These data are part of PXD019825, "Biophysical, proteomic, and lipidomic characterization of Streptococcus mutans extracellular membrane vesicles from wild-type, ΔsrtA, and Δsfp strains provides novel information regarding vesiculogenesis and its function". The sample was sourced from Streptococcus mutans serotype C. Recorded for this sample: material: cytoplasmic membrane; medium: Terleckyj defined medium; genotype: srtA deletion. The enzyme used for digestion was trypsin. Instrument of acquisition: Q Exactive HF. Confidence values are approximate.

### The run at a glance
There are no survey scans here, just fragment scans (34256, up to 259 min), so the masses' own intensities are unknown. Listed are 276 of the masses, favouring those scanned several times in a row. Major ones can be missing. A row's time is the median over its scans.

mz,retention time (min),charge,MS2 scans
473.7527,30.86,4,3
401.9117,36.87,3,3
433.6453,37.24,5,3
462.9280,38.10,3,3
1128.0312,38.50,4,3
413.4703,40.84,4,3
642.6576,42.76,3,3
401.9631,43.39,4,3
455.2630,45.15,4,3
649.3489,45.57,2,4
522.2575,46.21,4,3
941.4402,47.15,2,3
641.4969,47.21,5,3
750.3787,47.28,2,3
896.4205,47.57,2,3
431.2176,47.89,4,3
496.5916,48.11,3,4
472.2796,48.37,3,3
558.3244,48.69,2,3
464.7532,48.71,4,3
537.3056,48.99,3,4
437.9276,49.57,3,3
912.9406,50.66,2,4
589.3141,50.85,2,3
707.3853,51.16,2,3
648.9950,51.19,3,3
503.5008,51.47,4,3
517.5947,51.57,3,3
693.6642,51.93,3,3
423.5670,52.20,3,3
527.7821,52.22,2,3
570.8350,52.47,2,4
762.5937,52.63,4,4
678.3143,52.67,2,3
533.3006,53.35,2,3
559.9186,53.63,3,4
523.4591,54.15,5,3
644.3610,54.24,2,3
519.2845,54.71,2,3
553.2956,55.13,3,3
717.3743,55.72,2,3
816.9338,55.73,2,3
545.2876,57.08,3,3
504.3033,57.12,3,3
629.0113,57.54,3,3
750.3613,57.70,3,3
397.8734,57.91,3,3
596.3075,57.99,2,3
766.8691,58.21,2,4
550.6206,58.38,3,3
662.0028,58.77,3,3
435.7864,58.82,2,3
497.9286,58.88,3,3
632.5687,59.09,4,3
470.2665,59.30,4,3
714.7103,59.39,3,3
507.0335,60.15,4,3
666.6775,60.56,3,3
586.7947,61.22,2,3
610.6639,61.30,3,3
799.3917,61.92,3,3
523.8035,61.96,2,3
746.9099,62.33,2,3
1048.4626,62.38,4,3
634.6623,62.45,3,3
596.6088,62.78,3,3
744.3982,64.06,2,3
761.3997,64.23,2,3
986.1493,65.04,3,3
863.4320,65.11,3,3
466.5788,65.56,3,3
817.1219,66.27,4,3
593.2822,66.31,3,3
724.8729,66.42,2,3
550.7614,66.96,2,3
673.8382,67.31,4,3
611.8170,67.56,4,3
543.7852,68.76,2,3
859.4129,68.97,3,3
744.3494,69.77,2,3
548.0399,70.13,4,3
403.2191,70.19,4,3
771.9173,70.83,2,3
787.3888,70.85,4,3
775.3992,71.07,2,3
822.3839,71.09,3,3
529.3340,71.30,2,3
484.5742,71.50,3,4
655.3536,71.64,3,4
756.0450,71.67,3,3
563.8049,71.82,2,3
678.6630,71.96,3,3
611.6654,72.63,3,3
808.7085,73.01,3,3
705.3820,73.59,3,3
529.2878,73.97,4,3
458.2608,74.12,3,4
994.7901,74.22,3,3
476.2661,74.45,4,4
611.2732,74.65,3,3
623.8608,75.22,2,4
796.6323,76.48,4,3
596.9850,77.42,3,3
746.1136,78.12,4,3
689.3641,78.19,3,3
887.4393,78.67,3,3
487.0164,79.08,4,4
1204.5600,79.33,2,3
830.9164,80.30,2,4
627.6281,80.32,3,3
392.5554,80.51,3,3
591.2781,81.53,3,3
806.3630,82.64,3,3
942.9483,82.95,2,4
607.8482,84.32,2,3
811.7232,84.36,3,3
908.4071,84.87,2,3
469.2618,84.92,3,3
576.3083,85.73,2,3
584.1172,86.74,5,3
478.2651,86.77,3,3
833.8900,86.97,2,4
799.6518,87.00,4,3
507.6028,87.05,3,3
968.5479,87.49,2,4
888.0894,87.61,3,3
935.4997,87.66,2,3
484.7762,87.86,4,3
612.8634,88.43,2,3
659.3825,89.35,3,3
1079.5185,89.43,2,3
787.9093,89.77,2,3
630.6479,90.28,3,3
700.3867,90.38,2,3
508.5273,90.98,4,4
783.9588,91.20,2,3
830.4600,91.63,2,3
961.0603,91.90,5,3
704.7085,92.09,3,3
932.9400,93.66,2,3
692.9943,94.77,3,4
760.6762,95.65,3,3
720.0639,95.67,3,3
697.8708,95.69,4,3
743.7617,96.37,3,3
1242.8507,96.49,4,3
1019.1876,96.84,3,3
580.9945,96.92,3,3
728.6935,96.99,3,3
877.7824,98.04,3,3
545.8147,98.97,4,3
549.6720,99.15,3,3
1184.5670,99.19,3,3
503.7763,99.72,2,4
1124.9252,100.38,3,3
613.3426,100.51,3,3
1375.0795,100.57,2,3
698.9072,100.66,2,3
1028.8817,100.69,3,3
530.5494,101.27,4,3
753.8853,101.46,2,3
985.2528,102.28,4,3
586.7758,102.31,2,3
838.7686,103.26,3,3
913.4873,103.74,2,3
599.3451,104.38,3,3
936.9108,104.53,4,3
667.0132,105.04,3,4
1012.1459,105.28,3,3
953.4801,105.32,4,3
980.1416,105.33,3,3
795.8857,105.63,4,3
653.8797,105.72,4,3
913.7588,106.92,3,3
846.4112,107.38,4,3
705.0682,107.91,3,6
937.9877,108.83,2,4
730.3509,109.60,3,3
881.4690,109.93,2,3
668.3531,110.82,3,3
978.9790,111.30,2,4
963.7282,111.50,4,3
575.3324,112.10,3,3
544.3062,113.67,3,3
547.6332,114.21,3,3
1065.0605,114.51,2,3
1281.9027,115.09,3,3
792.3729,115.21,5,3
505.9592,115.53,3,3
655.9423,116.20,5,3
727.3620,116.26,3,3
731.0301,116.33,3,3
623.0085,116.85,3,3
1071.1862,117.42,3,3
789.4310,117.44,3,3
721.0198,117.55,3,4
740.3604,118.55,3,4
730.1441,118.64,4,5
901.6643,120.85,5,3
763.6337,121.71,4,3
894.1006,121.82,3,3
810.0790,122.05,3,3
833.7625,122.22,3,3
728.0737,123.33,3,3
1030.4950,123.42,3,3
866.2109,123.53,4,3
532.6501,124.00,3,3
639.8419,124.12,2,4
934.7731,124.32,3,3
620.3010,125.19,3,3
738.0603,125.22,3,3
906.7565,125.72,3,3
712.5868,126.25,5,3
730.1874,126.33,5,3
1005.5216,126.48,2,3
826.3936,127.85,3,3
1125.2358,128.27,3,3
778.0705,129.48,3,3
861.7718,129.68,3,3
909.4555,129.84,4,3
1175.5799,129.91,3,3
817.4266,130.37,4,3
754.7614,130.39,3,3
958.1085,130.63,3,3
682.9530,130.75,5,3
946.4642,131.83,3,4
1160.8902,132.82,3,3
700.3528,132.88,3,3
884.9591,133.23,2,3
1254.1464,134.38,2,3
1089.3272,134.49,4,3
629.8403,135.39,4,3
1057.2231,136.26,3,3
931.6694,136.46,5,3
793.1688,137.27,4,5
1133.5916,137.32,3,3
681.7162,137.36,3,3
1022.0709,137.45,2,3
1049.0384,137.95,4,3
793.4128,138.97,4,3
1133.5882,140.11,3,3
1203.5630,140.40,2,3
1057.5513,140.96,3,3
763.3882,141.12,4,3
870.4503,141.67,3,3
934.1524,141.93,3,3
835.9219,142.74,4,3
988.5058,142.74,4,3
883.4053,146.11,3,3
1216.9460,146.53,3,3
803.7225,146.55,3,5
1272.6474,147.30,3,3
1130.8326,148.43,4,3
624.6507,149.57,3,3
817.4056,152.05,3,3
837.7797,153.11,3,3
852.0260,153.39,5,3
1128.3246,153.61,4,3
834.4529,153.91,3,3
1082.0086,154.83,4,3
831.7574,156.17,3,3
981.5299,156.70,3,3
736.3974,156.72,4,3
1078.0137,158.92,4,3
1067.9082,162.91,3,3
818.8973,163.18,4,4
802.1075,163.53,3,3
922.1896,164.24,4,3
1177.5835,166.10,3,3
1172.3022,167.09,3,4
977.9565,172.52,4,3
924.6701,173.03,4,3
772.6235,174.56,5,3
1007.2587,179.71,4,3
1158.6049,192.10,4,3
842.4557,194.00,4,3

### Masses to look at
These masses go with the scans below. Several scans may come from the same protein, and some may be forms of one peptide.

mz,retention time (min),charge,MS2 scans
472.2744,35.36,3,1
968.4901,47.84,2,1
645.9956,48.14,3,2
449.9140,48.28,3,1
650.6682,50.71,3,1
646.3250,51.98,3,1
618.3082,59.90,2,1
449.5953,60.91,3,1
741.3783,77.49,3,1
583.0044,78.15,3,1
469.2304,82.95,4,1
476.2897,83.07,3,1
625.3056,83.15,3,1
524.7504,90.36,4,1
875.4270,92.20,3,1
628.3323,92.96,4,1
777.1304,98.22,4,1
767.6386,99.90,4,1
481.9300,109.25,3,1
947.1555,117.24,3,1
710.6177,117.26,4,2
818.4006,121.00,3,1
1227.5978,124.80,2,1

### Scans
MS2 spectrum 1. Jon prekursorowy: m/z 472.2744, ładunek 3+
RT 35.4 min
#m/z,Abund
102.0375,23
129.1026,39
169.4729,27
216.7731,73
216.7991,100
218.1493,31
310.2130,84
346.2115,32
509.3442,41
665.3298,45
Peptide matches:
  KAPVLIQTSMGAAK, probable
From: Fructose-bisphosphate aldolase (fbaA, Q8DWG0)
Peaks accounted for:
218.15  y2
346.21  y4
665.33  y7
509.34  b5
129.10  y1-H2O
310.21  int(PVL)

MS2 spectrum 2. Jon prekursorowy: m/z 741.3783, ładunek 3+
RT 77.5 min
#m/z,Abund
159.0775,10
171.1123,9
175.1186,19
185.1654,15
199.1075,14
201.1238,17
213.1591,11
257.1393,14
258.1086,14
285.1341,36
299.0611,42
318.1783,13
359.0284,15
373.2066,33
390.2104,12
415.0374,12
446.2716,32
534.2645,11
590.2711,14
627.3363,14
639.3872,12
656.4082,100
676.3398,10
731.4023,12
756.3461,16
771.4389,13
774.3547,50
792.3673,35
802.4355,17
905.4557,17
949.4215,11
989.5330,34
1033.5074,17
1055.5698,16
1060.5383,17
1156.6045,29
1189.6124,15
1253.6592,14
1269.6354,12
Peptide matches:
  HFSAFTTIQEAAFDPIKNGK, confident
From: RNA helicase (SMU_1388, Q8DTF9)
Peaks accounted for:
318.18  y3
446.27  y4
656.41  y6
771.44  y7
989.53  y9
1189.61  y11
285.13  b2
590.27  b5
792.37  b7
905.46  b8
1033.51  b9
639.39  y6-NH3
774.35  b7-H2O
257.14  a2
159.08  int(SA)
258.11  int(QE)

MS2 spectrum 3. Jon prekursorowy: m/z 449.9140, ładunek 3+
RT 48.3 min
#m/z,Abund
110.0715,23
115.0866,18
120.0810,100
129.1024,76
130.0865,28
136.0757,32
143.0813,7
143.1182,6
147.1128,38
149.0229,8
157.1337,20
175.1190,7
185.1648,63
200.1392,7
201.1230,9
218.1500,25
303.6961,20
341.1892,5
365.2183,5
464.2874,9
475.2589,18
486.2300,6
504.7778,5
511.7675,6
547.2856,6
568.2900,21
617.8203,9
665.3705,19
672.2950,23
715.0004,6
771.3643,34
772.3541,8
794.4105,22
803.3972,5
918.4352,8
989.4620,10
Peptide matches:
  LVADDRVDVFAK, confident
From: HPr kinase/phosphorylase (hprK, Q9ZA56)
Peaks accounted for:
147.11  y1
218.15  y2
365.22  y3
464.29  y4
475.26  y8^2+
568.29  y10^2+
617.82  y11^2+
129.10  y1-H2O
130.09  y1-NH3
200.14  y2-H2O
201.12  y2-NH3
185.16  a2
486.23  int(DDRV)
120.08  Imm-F

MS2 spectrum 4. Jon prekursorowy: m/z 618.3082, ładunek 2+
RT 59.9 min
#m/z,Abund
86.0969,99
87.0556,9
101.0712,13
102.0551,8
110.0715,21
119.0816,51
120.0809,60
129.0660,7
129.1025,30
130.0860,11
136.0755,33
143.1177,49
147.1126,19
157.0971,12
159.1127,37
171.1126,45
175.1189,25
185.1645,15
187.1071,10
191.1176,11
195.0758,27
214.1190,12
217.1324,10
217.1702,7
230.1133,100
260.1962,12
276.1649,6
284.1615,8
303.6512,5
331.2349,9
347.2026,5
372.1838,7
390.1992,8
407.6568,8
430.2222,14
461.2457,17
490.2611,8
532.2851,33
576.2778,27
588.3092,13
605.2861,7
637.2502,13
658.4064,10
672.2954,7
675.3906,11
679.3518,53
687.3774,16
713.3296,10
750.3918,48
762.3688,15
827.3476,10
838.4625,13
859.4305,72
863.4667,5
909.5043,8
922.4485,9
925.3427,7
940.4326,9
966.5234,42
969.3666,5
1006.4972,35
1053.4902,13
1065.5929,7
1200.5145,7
Peptide matches:
  TQFPSVWQDK, confident
From: RNA helicase (SMU_1388, Q8DTF9)
Peaks accounted for:
147.11  y1
390.20  y3
576.28  y4
859.43  y7
430.22  y7^2+
1006.50  y8
230.11  b2
129.10  y1-H2O
130.09  y1-NH3
372.18  y3-H2O
284.16  int(PSV)
713.33  int(PSVWQD)
101.07  Imm-Q
120.08  Imm-F
Likely interfering peptide: GLVGAYNSTILK/2 at m/z 618.35, with b2 171.11, y2 260.20, y7 838.46, y8 909.50, y9 966.52, y10 1065.59

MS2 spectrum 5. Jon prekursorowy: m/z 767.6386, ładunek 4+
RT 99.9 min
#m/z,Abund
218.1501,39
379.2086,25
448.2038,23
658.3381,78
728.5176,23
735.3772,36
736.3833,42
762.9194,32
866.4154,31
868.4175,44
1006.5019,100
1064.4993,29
Peptide matches:
  GISVEAEVGTIGGEEDGIIGRGELAPIDDAK, possible
From: Fructose-bisphosphate aldolase (fbaA, Q8DWG0), if the peptide is right
Peaks accounted for:
218.15  y2
448.20  y4
658.34  y6
762.92  y15^2+
1006.50  y20^2+

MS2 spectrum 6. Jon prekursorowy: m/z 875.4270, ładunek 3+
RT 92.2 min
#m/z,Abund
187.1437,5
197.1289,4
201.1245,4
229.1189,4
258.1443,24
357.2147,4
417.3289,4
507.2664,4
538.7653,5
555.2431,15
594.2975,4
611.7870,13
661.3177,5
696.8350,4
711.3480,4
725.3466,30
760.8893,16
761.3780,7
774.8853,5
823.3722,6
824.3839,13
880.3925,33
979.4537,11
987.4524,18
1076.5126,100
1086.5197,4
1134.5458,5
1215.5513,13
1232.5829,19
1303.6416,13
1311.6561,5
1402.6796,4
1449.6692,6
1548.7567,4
Peptide matches:
  IDYYEGQAQFLKDKTFMVNGEK, possible
From: Dihydrolipoyl dehydrogenase (lpdA, A0AAX1K361), if the peptide is right
Peaks accounted for:
824.38  y7
229.12  b2
555.24  b4
1215.55  b10
258.14  y2-H2O
201.12  a2
Likely interfering peptide: EVLDSRGNPTLEVEVYTESGAFGR/3 at m/z 875.76, with y5 507.27, y6 594.30, y9 987.45, y10 1086.52, b12 1311.66

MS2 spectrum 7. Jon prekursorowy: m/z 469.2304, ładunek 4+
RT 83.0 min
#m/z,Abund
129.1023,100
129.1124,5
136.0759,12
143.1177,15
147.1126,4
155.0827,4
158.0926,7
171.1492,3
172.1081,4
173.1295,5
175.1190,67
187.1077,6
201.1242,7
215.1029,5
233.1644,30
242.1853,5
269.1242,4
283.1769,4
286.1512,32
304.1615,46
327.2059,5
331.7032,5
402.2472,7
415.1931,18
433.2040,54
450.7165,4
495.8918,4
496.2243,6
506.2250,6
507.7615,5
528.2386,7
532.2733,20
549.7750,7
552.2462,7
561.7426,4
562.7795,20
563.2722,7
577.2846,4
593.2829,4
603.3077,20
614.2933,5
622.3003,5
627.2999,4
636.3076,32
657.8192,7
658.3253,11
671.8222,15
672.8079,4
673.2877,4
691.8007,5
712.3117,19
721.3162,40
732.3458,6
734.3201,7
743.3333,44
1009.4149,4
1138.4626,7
Peptide matches:
  FLKPGFEAITEAVEER with a calcium ion in place of two protons (+37.947 Da) (unlocalised), possible
From: Fructose-bisphosphate aldolase (fbaA, Q8DWG0), if the peptide is right
Peaks accounted for:
175.12  y1
304.16  y2
433.20  y3
532.27  y4
603.31  y5
528.24  y9^2+
743.33  y13^2+
636.31  b11^2+
671.82  b12^2+
158.09  y1-NH3
286.15  y2-H2O
415.19  y3-H2O
734.32  y13-H2O^2+
627.30  b11-H2O^2+
233.16  a2
155.08  int(PG)
242.19  int(LK)
283.18  int(KPG)
129.11  Imm-R

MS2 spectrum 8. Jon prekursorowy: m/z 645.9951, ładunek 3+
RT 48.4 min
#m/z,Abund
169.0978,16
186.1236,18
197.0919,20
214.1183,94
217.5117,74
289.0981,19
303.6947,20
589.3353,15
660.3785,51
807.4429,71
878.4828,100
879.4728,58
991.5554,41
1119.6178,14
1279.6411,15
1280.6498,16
Peptide matches:
  VNVNTEC[+57.0215]QIAFANATRK, confident
From: Fructose-bisphosphate aldolase (fbaA, Q8DWG0)
Peaks accounted for:
589.34  y5
660.38  y6
807.44  y7
878.48  y8
991.56  y9
1119.62  y10
1279.64  y11
214.12  b2
197.09  b2-NH3
186.12  a2
1280.65  y11 iso1

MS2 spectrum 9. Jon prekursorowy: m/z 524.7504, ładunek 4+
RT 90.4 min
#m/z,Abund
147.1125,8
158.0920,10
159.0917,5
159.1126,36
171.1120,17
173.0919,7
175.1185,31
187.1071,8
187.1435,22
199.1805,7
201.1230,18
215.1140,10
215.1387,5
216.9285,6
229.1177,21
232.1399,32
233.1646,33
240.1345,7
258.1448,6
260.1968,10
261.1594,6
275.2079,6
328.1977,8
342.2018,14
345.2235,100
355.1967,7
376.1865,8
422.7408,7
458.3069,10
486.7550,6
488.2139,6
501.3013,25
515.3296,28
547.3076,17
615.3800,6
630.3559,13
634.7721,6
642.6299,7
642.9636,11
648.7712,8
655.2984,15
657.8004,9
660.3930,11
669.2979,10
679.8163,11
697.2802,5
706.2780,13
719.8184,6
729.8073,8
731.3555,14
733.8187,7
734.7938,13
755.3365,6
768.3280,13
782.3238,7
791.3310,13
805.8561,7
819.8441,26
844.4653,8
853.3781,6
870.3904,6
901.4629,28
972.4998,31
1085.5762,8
Peptide matches:
  GISVEAEVGTIGGEEDGIIGR + a calcium ion in place of two protons (+37.947 Da) (site open), probable
From: Fructose-bisphosphate aldolase (fbaA, Q8DWG0)
Peaks accounted for:
175.12  y1
232.14  y2
345.22  y3
458.31  y4
515.33  y5
630.36  y6
870.39  y17^2+
171.11  b2
258.14  b3
158.09  y1-NH3
215.11  y2-NH3
328.20  y3-NH3
240.13  b3-H2O

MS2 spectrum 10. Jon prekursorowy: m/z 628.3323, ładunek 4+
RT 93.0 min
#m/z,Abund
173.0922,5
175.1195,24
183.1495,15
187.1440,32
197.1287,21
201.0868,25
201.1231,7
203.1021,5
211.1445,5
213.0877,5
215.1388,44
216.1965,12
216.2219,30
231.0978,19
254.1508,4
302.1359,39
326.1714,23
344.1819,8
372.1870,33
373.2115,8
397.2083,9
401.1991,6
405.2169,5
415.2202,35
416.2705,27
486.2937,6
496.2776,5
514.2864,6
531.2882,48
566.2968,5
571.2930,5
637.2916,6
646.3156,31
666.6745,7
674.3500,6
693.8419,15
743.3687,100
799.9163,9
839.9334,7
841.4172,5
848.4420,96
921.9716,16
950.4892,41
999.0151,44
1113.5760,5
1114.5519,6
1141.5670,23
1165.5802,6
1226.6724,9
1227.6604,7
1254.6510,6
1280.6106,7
Peptide matches: unidentified

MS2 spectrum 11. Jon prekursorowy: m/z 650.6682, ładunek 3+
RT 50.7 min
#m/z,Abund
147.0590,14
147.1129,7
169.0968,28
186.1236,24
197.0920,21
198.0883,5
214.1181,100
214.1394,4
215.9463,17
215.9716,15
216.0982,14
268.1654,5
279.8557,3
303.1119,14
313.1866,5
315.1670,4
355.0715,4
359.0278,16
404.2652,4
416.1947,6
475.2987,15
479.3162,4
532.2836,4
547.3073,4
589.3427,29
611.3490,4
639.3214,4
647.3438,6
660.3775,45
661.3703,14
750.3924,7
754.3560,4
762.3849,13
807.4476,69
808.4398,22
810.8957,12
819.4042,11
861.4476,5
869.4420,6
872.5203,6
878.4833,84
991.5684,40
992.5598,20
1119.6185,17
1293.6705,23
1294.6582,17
Against scan 8, this peptide measures about 14.02 Da heavier. The peaks in common include that scan's b2, y5, y6, y7, y8, y9 and y10. Shifted by that mass: that scan's y11 to 1293.67.
Peptide matches:
  VNVNTEC[+71.0371]QIAFANATRK, probable
From: Fructose-bisphosphate aldolase (fbaA, Q8DWG0)
Peaks accounted for:
147.11  y1
404.27  y3
475.30  y4
589.34  y5
660.38  y6
807.45  y7
878.48  y8
991.57  y9
1119.62  y10
1293.67  y11
647.34  y11^2+
762.38  y13^2+
819.40  y14^2+
214.12  b2
313.19  b3
810.90  y14-NH3^2+
197.09  b2-NH3
186.12  a2
198.09  int(NT-H2O)
216.10  int(NT)
303.11  int(C[+71.0371]Q)
315.17  int(VNT)
416.19  int(C[+71.0371]QI)

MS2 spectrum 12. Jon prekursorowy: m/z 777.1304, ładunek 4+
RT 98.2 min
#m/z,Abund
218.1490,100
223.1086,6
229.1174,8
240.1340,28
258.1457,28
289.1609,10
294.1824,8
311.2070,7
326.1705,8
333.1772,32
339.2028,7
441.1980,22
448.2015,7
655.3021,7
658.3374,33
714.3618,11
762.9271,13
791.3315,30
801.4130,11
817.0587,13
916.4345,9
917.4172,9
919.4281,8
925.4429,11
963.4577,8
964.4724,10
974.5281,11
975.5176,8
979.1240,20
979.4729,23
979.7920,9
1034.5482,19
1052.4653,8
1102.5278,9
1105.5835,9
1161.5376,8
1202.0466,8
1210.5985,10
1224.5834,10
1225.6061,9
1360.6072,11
Peptide matches:
  GISVEAEVGTIGGEEDGIIGRGELAPIDDAK with a potassium ion in place of a proton (+37.956 Da) (unlocalised), possible
From: Fructose-bisphosphate aldolase (fbaA, Q8DWG0), if the peptide is right
Peaks accounted for:
218.15  y2
333.18  y3
448.20  y4
658.34  y6
762.93  y15^2+
1210.60  y24^2+
979.12  y29^3+
258.15  b3
1224.58  b25^2+
240.13  b3-H2O
339.20  b4-H2O
229.12  int(VE)
326.17  int(PID)
441.20  int(PIDD)

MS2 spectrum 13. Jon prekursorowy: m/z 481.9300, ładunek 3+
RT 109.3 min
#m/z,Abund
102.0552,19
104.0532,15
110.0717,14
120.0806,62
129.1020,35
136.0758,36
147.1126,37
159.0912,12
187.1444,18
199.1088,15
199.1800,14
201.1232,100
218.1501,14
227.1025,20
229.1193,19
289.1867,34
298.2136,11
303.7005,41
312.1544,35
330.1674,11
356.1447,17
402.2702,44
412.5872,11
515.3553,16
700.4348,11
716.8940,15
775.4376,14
Peptide matches:
  DLTIPEEMLLAAK, confident
From: HPr kinase/phosphorylase (hprK, Q9ZA56)
Peaks accounted for:
147.11  y1
218.15  y2
289.19  y3
402.27  y4
515.36  y5
775.44  y7
229.12  b2
330.17  b3
129.10  y1-H2O
312.15  b3-H2O
201.12  a2
199.11  int(PE-CO)
227.10  int(PE)
298.21  int(LLA)
356.14  int(PEE)
102.06  Imm-E
104.05  Imm-M

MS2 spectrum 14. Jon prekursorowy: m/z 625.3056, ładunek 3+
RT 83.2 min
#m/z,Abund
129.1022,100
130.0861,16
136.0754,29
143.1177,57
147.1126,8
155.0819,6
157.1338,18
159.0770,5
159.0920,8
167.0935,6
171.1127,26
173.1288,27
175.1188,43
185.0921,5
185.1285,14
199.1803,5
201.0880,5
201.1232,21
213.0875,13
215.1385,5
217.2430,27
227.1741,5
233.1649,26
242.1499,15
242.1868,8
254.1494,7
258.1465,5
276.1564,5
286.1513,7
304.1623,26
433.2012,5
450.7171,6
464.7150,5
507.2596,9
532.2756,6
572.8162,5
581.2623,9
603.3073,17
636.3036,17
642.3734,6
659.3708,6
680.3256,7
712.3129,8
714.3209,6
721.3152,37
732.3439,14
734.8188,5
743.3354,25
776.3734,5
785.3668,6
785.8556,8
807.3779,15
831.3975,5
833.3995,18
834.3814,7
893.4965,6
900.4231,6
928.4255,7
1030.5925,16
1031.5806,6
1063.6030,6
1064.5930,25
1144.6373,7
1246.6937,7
Peptide matches:
  FLKPGFEAITEAVEER with a calcium ion in place of two protons (+37.947 Da); the site is not settled, probable
From: Fructose-bisphosphate aldolase (fbaA, Q8DWG0)
Peaks accounted for:
175.12  y1
304.16  y2
433.20  y3
532.28  y4
603.31  y5
732.34  y6
833.40  y7
743.34  y13^2+
807.38  y14^2+
928.43  b8
464.72  b8^2+
636.30  b11^2+
286.15  y2-H2O
734.82  y13-NH3^2+
233.16  a2
900.42  a8

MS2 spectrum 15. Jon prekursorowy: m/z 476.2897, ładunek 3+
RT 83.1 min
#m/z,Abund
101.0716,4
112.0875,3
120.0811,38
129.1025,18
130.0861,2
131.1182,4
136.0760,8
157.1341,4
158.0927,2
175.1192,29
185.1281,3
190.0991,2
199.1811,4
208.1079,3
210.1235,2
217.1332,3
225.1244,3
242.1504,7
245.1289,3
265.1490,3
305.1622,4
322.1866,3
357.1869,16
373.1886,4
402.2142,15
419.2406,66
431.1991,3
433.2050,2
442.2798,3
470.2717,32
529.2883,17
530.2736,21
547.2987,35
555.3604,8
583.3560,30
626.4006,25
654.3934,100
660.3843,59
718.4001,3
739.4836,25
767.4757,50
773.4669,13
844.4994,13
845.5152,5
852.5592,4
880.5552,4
Peptide matches:
  RAEILAIIQPFR, confident
From: Acetolactate synthase small subunit (ilvN, A0AAX1K0Z2)
Peaks accounted for:
175.12  y1
322.19  y2
419.24  y3
210.12  y3^2+
547.30  y4
660.38  y5
773.47  y6
844.50  y7
357.19  b3
470.27  b4
583.36  b5
654.39  b6
767.48  b7
880.56  b8
158.09  y1-NH3
305.16  y2-NH3
402.21  y3-NH3
529.29  y4-H2O
530.27  y4-NH3
442.28  a4
555.36  a5
626.40  a6
739.48  a7
157.13  int(LA-CO)
185.13  int(LA)
217.13  int(PF-CO)
242.15  int(IQ)
245.13  int(PF)
373.19  int(QPF)
101.07  Imm-Q
112.09  Imm-R-NH3
120.08  Imm-F

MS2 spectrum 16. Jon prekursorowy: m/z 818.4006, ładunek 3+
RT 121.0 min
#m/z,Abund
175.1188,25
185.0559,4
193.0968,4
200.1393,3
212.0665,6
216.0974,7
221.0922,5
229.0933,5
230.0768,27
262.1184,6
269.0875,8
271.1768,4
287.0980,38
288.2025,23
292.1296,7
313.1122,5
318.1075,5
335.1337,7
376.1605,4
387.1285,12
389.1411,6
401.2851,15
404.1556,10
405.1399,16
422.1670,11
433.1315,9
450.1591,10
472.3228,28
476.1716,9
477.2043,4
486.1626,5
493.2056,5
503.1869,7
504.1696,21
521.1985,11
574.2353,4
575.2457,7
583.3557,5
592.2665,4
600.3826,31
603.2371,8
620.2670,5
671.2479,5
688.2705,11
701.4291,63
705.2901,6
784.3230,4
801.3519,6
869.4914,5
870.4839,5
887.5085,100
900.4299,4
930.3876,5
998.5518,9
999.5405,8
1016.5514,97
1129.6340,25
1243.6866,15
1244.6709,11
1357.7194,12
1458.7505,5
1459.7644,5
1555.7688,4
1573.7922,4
Peptide matches:
  DNGYAVGGFNTNNLEWTQAILR, confident
From: Fructose-bisphosphate aldolase (fbaA, Q8DWG0)
Peaks accounted for:
175.12  y1
288.20  y2
401.29  y3
472.32  y4
600.38  y5
701.43  y6
887.51  y7
1016.55  y8
1129.63  y9
1243.69  y10
1357.72  y11
230.08  b2
287.10  b3
450.16  b4
521.20  b5
620.27  b6
271.18  y2-NH3
583.36  y5-NH3
869.49  y7-H2O
870.48  y7-NH3
212.07  b2-H2O
269.09  b3-H2O
433.13  b4-NH3
503.19  b5-H2O
504.17  b5-NH3
603.24  b6-NH3
422.17  a4
493.21  a5
193.10  int(GY-CO)
216.10  int(NT)
221.09  int(GY)
229.09  int(NN)
262.12  int(FN)
292.13  int(GYA)
335.13  int(NGY)
376.16  int(GGFN)

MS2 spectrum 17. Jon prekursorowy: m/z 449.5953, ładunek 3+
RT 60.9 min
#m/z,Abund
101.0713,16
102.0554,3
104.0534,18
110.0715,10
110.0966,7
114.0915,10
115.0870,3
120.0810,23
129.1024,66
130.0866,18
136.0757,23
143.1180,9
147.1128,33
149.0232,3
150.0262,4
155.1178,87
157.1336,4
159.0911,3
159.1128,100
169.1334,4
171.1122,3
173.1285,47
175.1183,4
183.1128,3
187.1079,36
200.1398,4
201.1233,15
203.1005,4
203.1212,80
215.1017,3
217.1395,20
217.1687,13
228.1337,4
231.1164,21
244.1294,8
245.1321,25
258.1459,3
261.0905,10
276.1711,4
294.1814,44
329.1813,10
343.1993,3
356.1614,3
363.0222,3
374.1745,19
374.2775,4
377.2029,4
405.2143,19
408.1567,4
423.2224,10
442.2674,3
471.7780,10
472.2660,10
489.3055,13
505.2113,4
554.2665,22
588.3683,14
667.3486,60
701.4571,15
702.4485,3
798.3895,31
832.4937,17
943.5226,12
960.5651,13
Peptide matches:
  SVTVQMLVDKVK, confident
From: HPr kinase/phosphorylase (hprK, Q9ZA56)
Peaks accounted for:
147.11  y1
374.28  y3
489.31  y4
588.37  y5
701.46  y6
832.49  y7
960.57  y8
187.11  b2
129.10  y1-H2O
130.09  y1-NH3
943.52  y8-NH3
471.78  y8-H2O^2+
472.27  y8-NH3^2+
159.11  a2
329.18  int(TVQ)
343.20  int(VDK)
442.27  int(VDKV)
101.07  Imm-Q
104.05  Imm-M
Likely interfering peptide: VMLMEFK/2 at m/z 449.23, with b2 231.12, y2 294.18, y3 423.22, y4 554.27, y5 667.35, y6 798.39

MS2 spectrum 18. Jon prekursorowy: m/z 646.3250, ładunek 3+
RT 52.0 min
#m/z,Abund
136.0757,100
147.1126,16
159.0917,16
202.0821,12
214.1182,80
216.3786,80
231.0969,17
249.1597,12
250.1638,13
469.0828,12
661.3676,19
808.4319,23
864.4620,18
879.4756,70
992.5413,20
Peptide matches:
  VNVNTEC[+57.0215]QIAFAN[+0.9840]ATRK, possible
  VNVNTEC[+57.0215]QIAFANATR[+0.9840]K, possible
The doubt is over which residue is modified.
From: Fructose-bisphosphate aldolase (fbaA, Q8DWG0)
Peaks accounted for, taking the likeliest candidate:
147.11  y1
661.37  y6
808.43  y7
879.48  y8
992.54  y9
214.12  b2
231.10  int(TE)

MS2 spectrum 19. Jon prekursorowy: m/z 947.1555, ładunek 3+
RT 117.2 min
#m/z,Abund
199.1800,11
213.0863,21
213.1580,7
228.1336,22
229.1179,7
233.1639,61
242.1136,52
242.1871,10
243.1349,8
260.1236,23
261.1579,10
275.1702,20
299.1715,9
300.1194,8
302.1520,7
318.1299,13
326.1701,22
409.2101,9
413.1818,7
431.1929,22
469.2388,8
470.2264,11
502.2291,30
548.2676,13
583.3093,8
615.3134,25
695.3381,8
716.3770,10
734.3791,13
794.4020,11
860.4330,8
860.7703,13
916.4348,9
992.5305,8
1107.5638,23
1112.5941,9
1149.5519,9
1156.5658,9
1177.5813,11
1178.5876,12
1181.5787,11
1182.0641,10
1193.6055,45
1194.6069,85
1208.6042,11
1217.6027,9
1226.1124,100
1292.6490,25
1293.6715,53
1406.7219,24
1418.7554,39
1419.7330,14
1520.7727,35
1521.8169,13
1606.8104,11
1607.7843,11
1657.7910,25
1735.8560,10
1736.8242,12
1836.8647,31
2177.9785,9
Peptide matches:
  FLKPGFEAITEAVEERIDVFGSEGKA, probable
From: Fructose-bisphosphate aldolase (fbaA, Q8DWG0)
Peaks accounted for:
275.17  y3
548.27  y6
695.34  y7
794.40  y8
1606.81  y15
1735.86  y16
1836.86  y17
1177.58  y22^2+
1226.11  y23^2+
860.43  y24^3+
261.16  b2
1217.60  y23-NH3^2+
233.16  a2
302.15  int(PGF)
431.19  int(PGFE)
502.23  int(PGFEA)
615.31  int(PGFEAI)
860.77  y24^3+ iso1

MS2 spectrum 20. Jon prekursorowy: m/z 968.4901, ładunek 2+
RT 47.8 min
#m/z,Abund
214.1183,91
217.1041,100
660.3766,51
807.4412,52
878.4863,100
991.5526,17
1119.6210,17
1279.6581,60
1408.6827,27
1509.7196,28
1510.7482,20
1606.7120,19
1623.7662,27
The same neutral mass as scan 8, in a different charge state. The peaks in common include scan 8's b2, y6, y7, y8, y9, y10 and y11.
Peptide matches:
  VNVNTEC[+57.0215]QIAFANATRK, confident
From: Fructose-bisphosphate aldolase (fbaA, Q8DWG0)
Peaks accounted for:
660.38  y6
807.44  y7
878.49  y8
991.55  y9
1119.62  y10
1279.66  y11
1408.68  y12
1509.72  y13
1623.77  y14
214.12  b2

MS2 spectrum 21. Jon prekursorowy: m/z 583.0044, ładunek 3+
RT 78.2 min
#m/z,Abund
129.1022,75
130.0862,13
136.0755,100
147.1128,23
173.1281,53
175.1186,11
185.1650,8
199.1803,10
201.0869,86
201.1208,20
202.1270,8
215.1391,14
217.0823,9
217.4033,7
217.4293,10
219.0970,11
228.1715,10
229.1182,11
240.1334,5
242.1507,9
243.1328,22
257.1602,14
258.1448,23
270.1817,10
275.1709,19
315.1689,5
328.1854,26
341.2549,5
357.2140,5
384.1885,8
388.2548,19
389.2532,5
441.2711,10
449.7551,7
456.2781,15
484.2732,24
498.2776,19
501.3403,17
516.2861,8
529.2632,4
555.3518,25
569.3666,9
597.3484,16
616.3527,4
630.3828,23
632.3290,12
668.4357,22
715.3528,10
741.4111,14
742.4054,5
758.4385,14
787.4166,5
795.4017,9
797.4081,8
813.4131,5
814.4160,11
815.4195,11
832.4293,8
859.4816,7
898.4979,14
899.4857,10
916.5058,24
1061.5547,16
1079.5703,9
Peptide matches:
  VKLDVIYGTQELLQK, confident
From: HPr kinase/phosphorylase (hprK, Q9ZA56)
Peaks accounted for:
147.11  y1
275.17  y2
388.25  y3
501.34  y4
630.38  y5
758.44  y6
859.48  y7
916.51  y8
1079.57  y9
228.17  b2
341.25  b3
456.28  b4
555.35  b5
668.44  b6
129.10  y1-H2O
130.09  y1-NH3
257.16  y2-H2O
258.14  y2-NH3
741.41  y6-NH3
898.50  y8-H2O
899.49  y8-NH3
449.76  y8-H2O^2+
1061.55  y9-H2O
215.14  int(EL-CO)
229.12  int(LD)
242.15  int(LQ)
243.13  int(EL)
328.19  int(LDV)
357.21  int(KLD)
441.27  int(LDVI)
484.27  int(QELL)
136.08  Imm-Y

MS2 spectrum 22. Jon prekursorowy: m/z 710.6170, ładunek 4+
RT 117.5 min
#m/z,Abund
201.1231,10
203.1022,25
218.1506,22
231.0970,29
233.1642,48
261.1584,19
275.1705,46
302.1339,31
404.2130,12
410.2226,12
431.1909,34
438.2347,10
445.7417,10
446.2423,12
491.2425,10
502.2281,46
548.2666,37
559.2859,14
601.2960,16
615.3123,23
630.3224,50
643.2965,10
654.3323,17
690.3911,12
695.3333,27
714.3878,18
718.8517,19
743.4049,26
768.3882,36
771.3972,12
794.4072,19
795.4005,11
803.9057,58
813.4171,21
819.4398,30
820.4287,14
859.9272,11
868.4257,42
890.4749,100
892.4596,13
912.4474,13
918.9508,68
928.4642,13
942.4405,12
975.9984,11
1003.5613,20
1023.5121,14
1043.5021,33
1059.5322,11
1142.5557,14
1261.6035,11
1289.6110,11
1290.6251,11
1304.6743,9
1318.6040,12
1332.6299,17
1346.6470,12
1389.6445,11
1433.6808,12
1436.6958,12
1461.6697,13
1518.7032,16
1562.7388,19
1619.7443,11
Same neutral mass as scan 19, at another charge and at about the same time. Recurring here: scan 19's b2, y3, y6, y7 and y8.
Peptide matches:
  FLKPGFEAITEAVEERIDVFGSEGKA, confident
From: Fructose-bisphosphate aldolase (fbaA, Q8DWG0)
Peaks accounted for:
218.15  y2
275.17  y3
404.21  y4
491.24  y5
548.27  y6
695.33  y7
794.41  y8
654.33  y12^2+
1436.70  y13
718.85  y13^2+
768.39  y14^2+
803.91  y15^2+
868.43  y16^2+
918.95  y17^2+
261.16  b2
690.39  b6
819.44  b7
410.22  b7^2+
890.47  b8
445.74  b8^2+
1003.56  b9
1304.67  b12
201.12  y2-NH3
1290.63  y12-NH3
795.40  y15-NH3^2+
233.16  a2
203.10  int(TE-CO)
231.10  int(TE)
302.13  int(TEA)
431.19  int(PGFE)
502.23  int(PGFEA)
615.31  int(PGFEAI)

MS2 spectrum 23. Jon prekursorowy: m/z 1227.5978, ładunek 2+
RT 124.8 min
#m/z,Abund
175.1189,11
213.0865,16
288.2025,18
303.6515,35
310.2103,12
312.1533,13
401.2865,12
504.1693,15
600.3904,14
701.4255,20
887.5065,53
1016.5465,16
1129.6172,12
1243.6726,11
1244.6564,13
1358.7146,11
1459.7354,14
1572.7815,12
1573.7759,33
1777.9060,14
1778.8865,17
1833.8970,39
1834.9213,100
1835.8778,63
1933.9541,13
Peptide matches:
  DNGYAVGGFNTN[+0.9840]NLEWTQAILR, possible
  DNGYAVGGFNTNN[+0.9840]LEWTQAILR, unlikely
The doubt is over which residue is modified.
From: Fructose-bisphosphate aldolase (fbaA, Q8DWG0)
Peaks accounted for, taking the likeliest candidate:
175.12  y1
288.20  y2
401.29  y3
600.39  y5
701.43  y6
887.51  y7
1016.55  y8
1129.62  y9
1243.67  y10
1358.71  y11
1459.74  y12
1573.78  y13
1777.91  y15
1834.92  y16
1933.95  y17
504.17  b5-NH3

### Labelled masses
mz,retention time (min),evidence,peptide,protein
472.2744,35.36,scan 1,KAPVLIQTSMGAAK,fbaA
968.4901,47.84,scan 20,VNVNTEC[+57.0215]QIAFANATRK,fbaA
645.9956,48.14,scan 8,VNVNTEC[+57.0215]QIAFANATRK,fbaA
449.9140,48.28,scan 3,LVADDRVDVFAK,hprK
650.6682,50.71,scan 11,VNVNTEC[+71.0371]QIAFANATRK,fbaA
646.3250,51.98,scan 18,VNVNTEC[+57.0215]QIAFAN[+0.9840]ATRK (site uncertain),fbaA
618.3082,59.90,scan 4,TQFPSVWQDK,RNA helicase (Q8DTF9)
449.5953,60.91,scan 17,SVTVQMLVDKVK,hprK
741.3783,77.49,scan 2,HFSAFTTIQEAAFDPIKNGK,RNA helicase (Q8DTF9)
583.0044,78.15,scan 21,VKLDVIYGTQELLQK,hprK
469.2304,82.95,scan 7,FLKPGFEAITEAVEER with a calcium ion in place of two protons (+37.947 Da) (unlocalised) (only a guess),"fbaA, if the peptide is right"
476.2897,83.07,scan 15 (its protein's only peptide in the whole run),RAEILAIIQPFR,ilvN (rests on one peptide)
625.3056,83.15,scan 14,"FLKPGFEAITEAVEER plus a calcium ion in place of two protons (+37.947 Da), site not determined",fbaA
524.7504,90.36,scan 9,GISVEAEVGTIGGEEDGIIGR + a calcium ion in place of two protons (+37.947 Da) (site open),fbaA
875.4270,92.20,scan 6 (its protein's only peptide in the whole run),IDYYEGQAQFLKDKTFMVNGEK (uncertain),"lpdA, if the peptide is right (rests on one peptide)"
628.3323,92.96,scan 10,unknown,-
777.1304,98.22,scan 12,GISVEAEVGTIGGEEDGIIGRGELAPIDDAK with a potassium ion in place of a proton (+37.956 Da); the site is not settled (only a guess),"fbaA, if the peptide is right"
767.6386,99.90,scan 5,GISVEAEVGTIGGEEDGIIGRGELAPIDDAK (uncertain),"fbaA, if the peptide is right"
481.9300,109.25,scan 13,DLTIPEEMLLAAK,hprK
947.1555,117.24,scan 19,FLKPGFEAITEAVEERIDVFGSEGKA,fbaA
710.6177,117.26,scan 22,FLKPGFEAITEAVEERIDVFGSEGKA,fbaA
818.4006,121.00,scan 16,DNGYAVGGFNTNNLEWTQAILR,fbaA
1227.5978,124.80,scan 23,DNGYAVGGFNTN[+0.9840]NLEWTQAILR (site uncertain),fbaA

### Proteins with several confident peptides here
- Scans 1, 8, 9, 11, 14, 16, 18, 19, 20, 22 and 23: 6 peptides of Fructose-bisphosphate aldolase (fbaA, Q8DWG0). These scans cover residues 15-36, 42-55, 130-150, 229-245 and 268-293 of its 293 residues. Scans 5, 7 and 12 may belong here too.
- Scans 2 and 4: 2 peptides of RNA helicase (SMU_1388, Q8DTF9). These scans cover residues 3-12 and 17-36 of its 360 residues.
- Scans 3, 13, 17 and 21: 4 peptides of HPr kinase/phosphorylase (hprK, Q9ZA56). These scans cover residues 2-26, 91-103 and 173-184 of its 311 residues.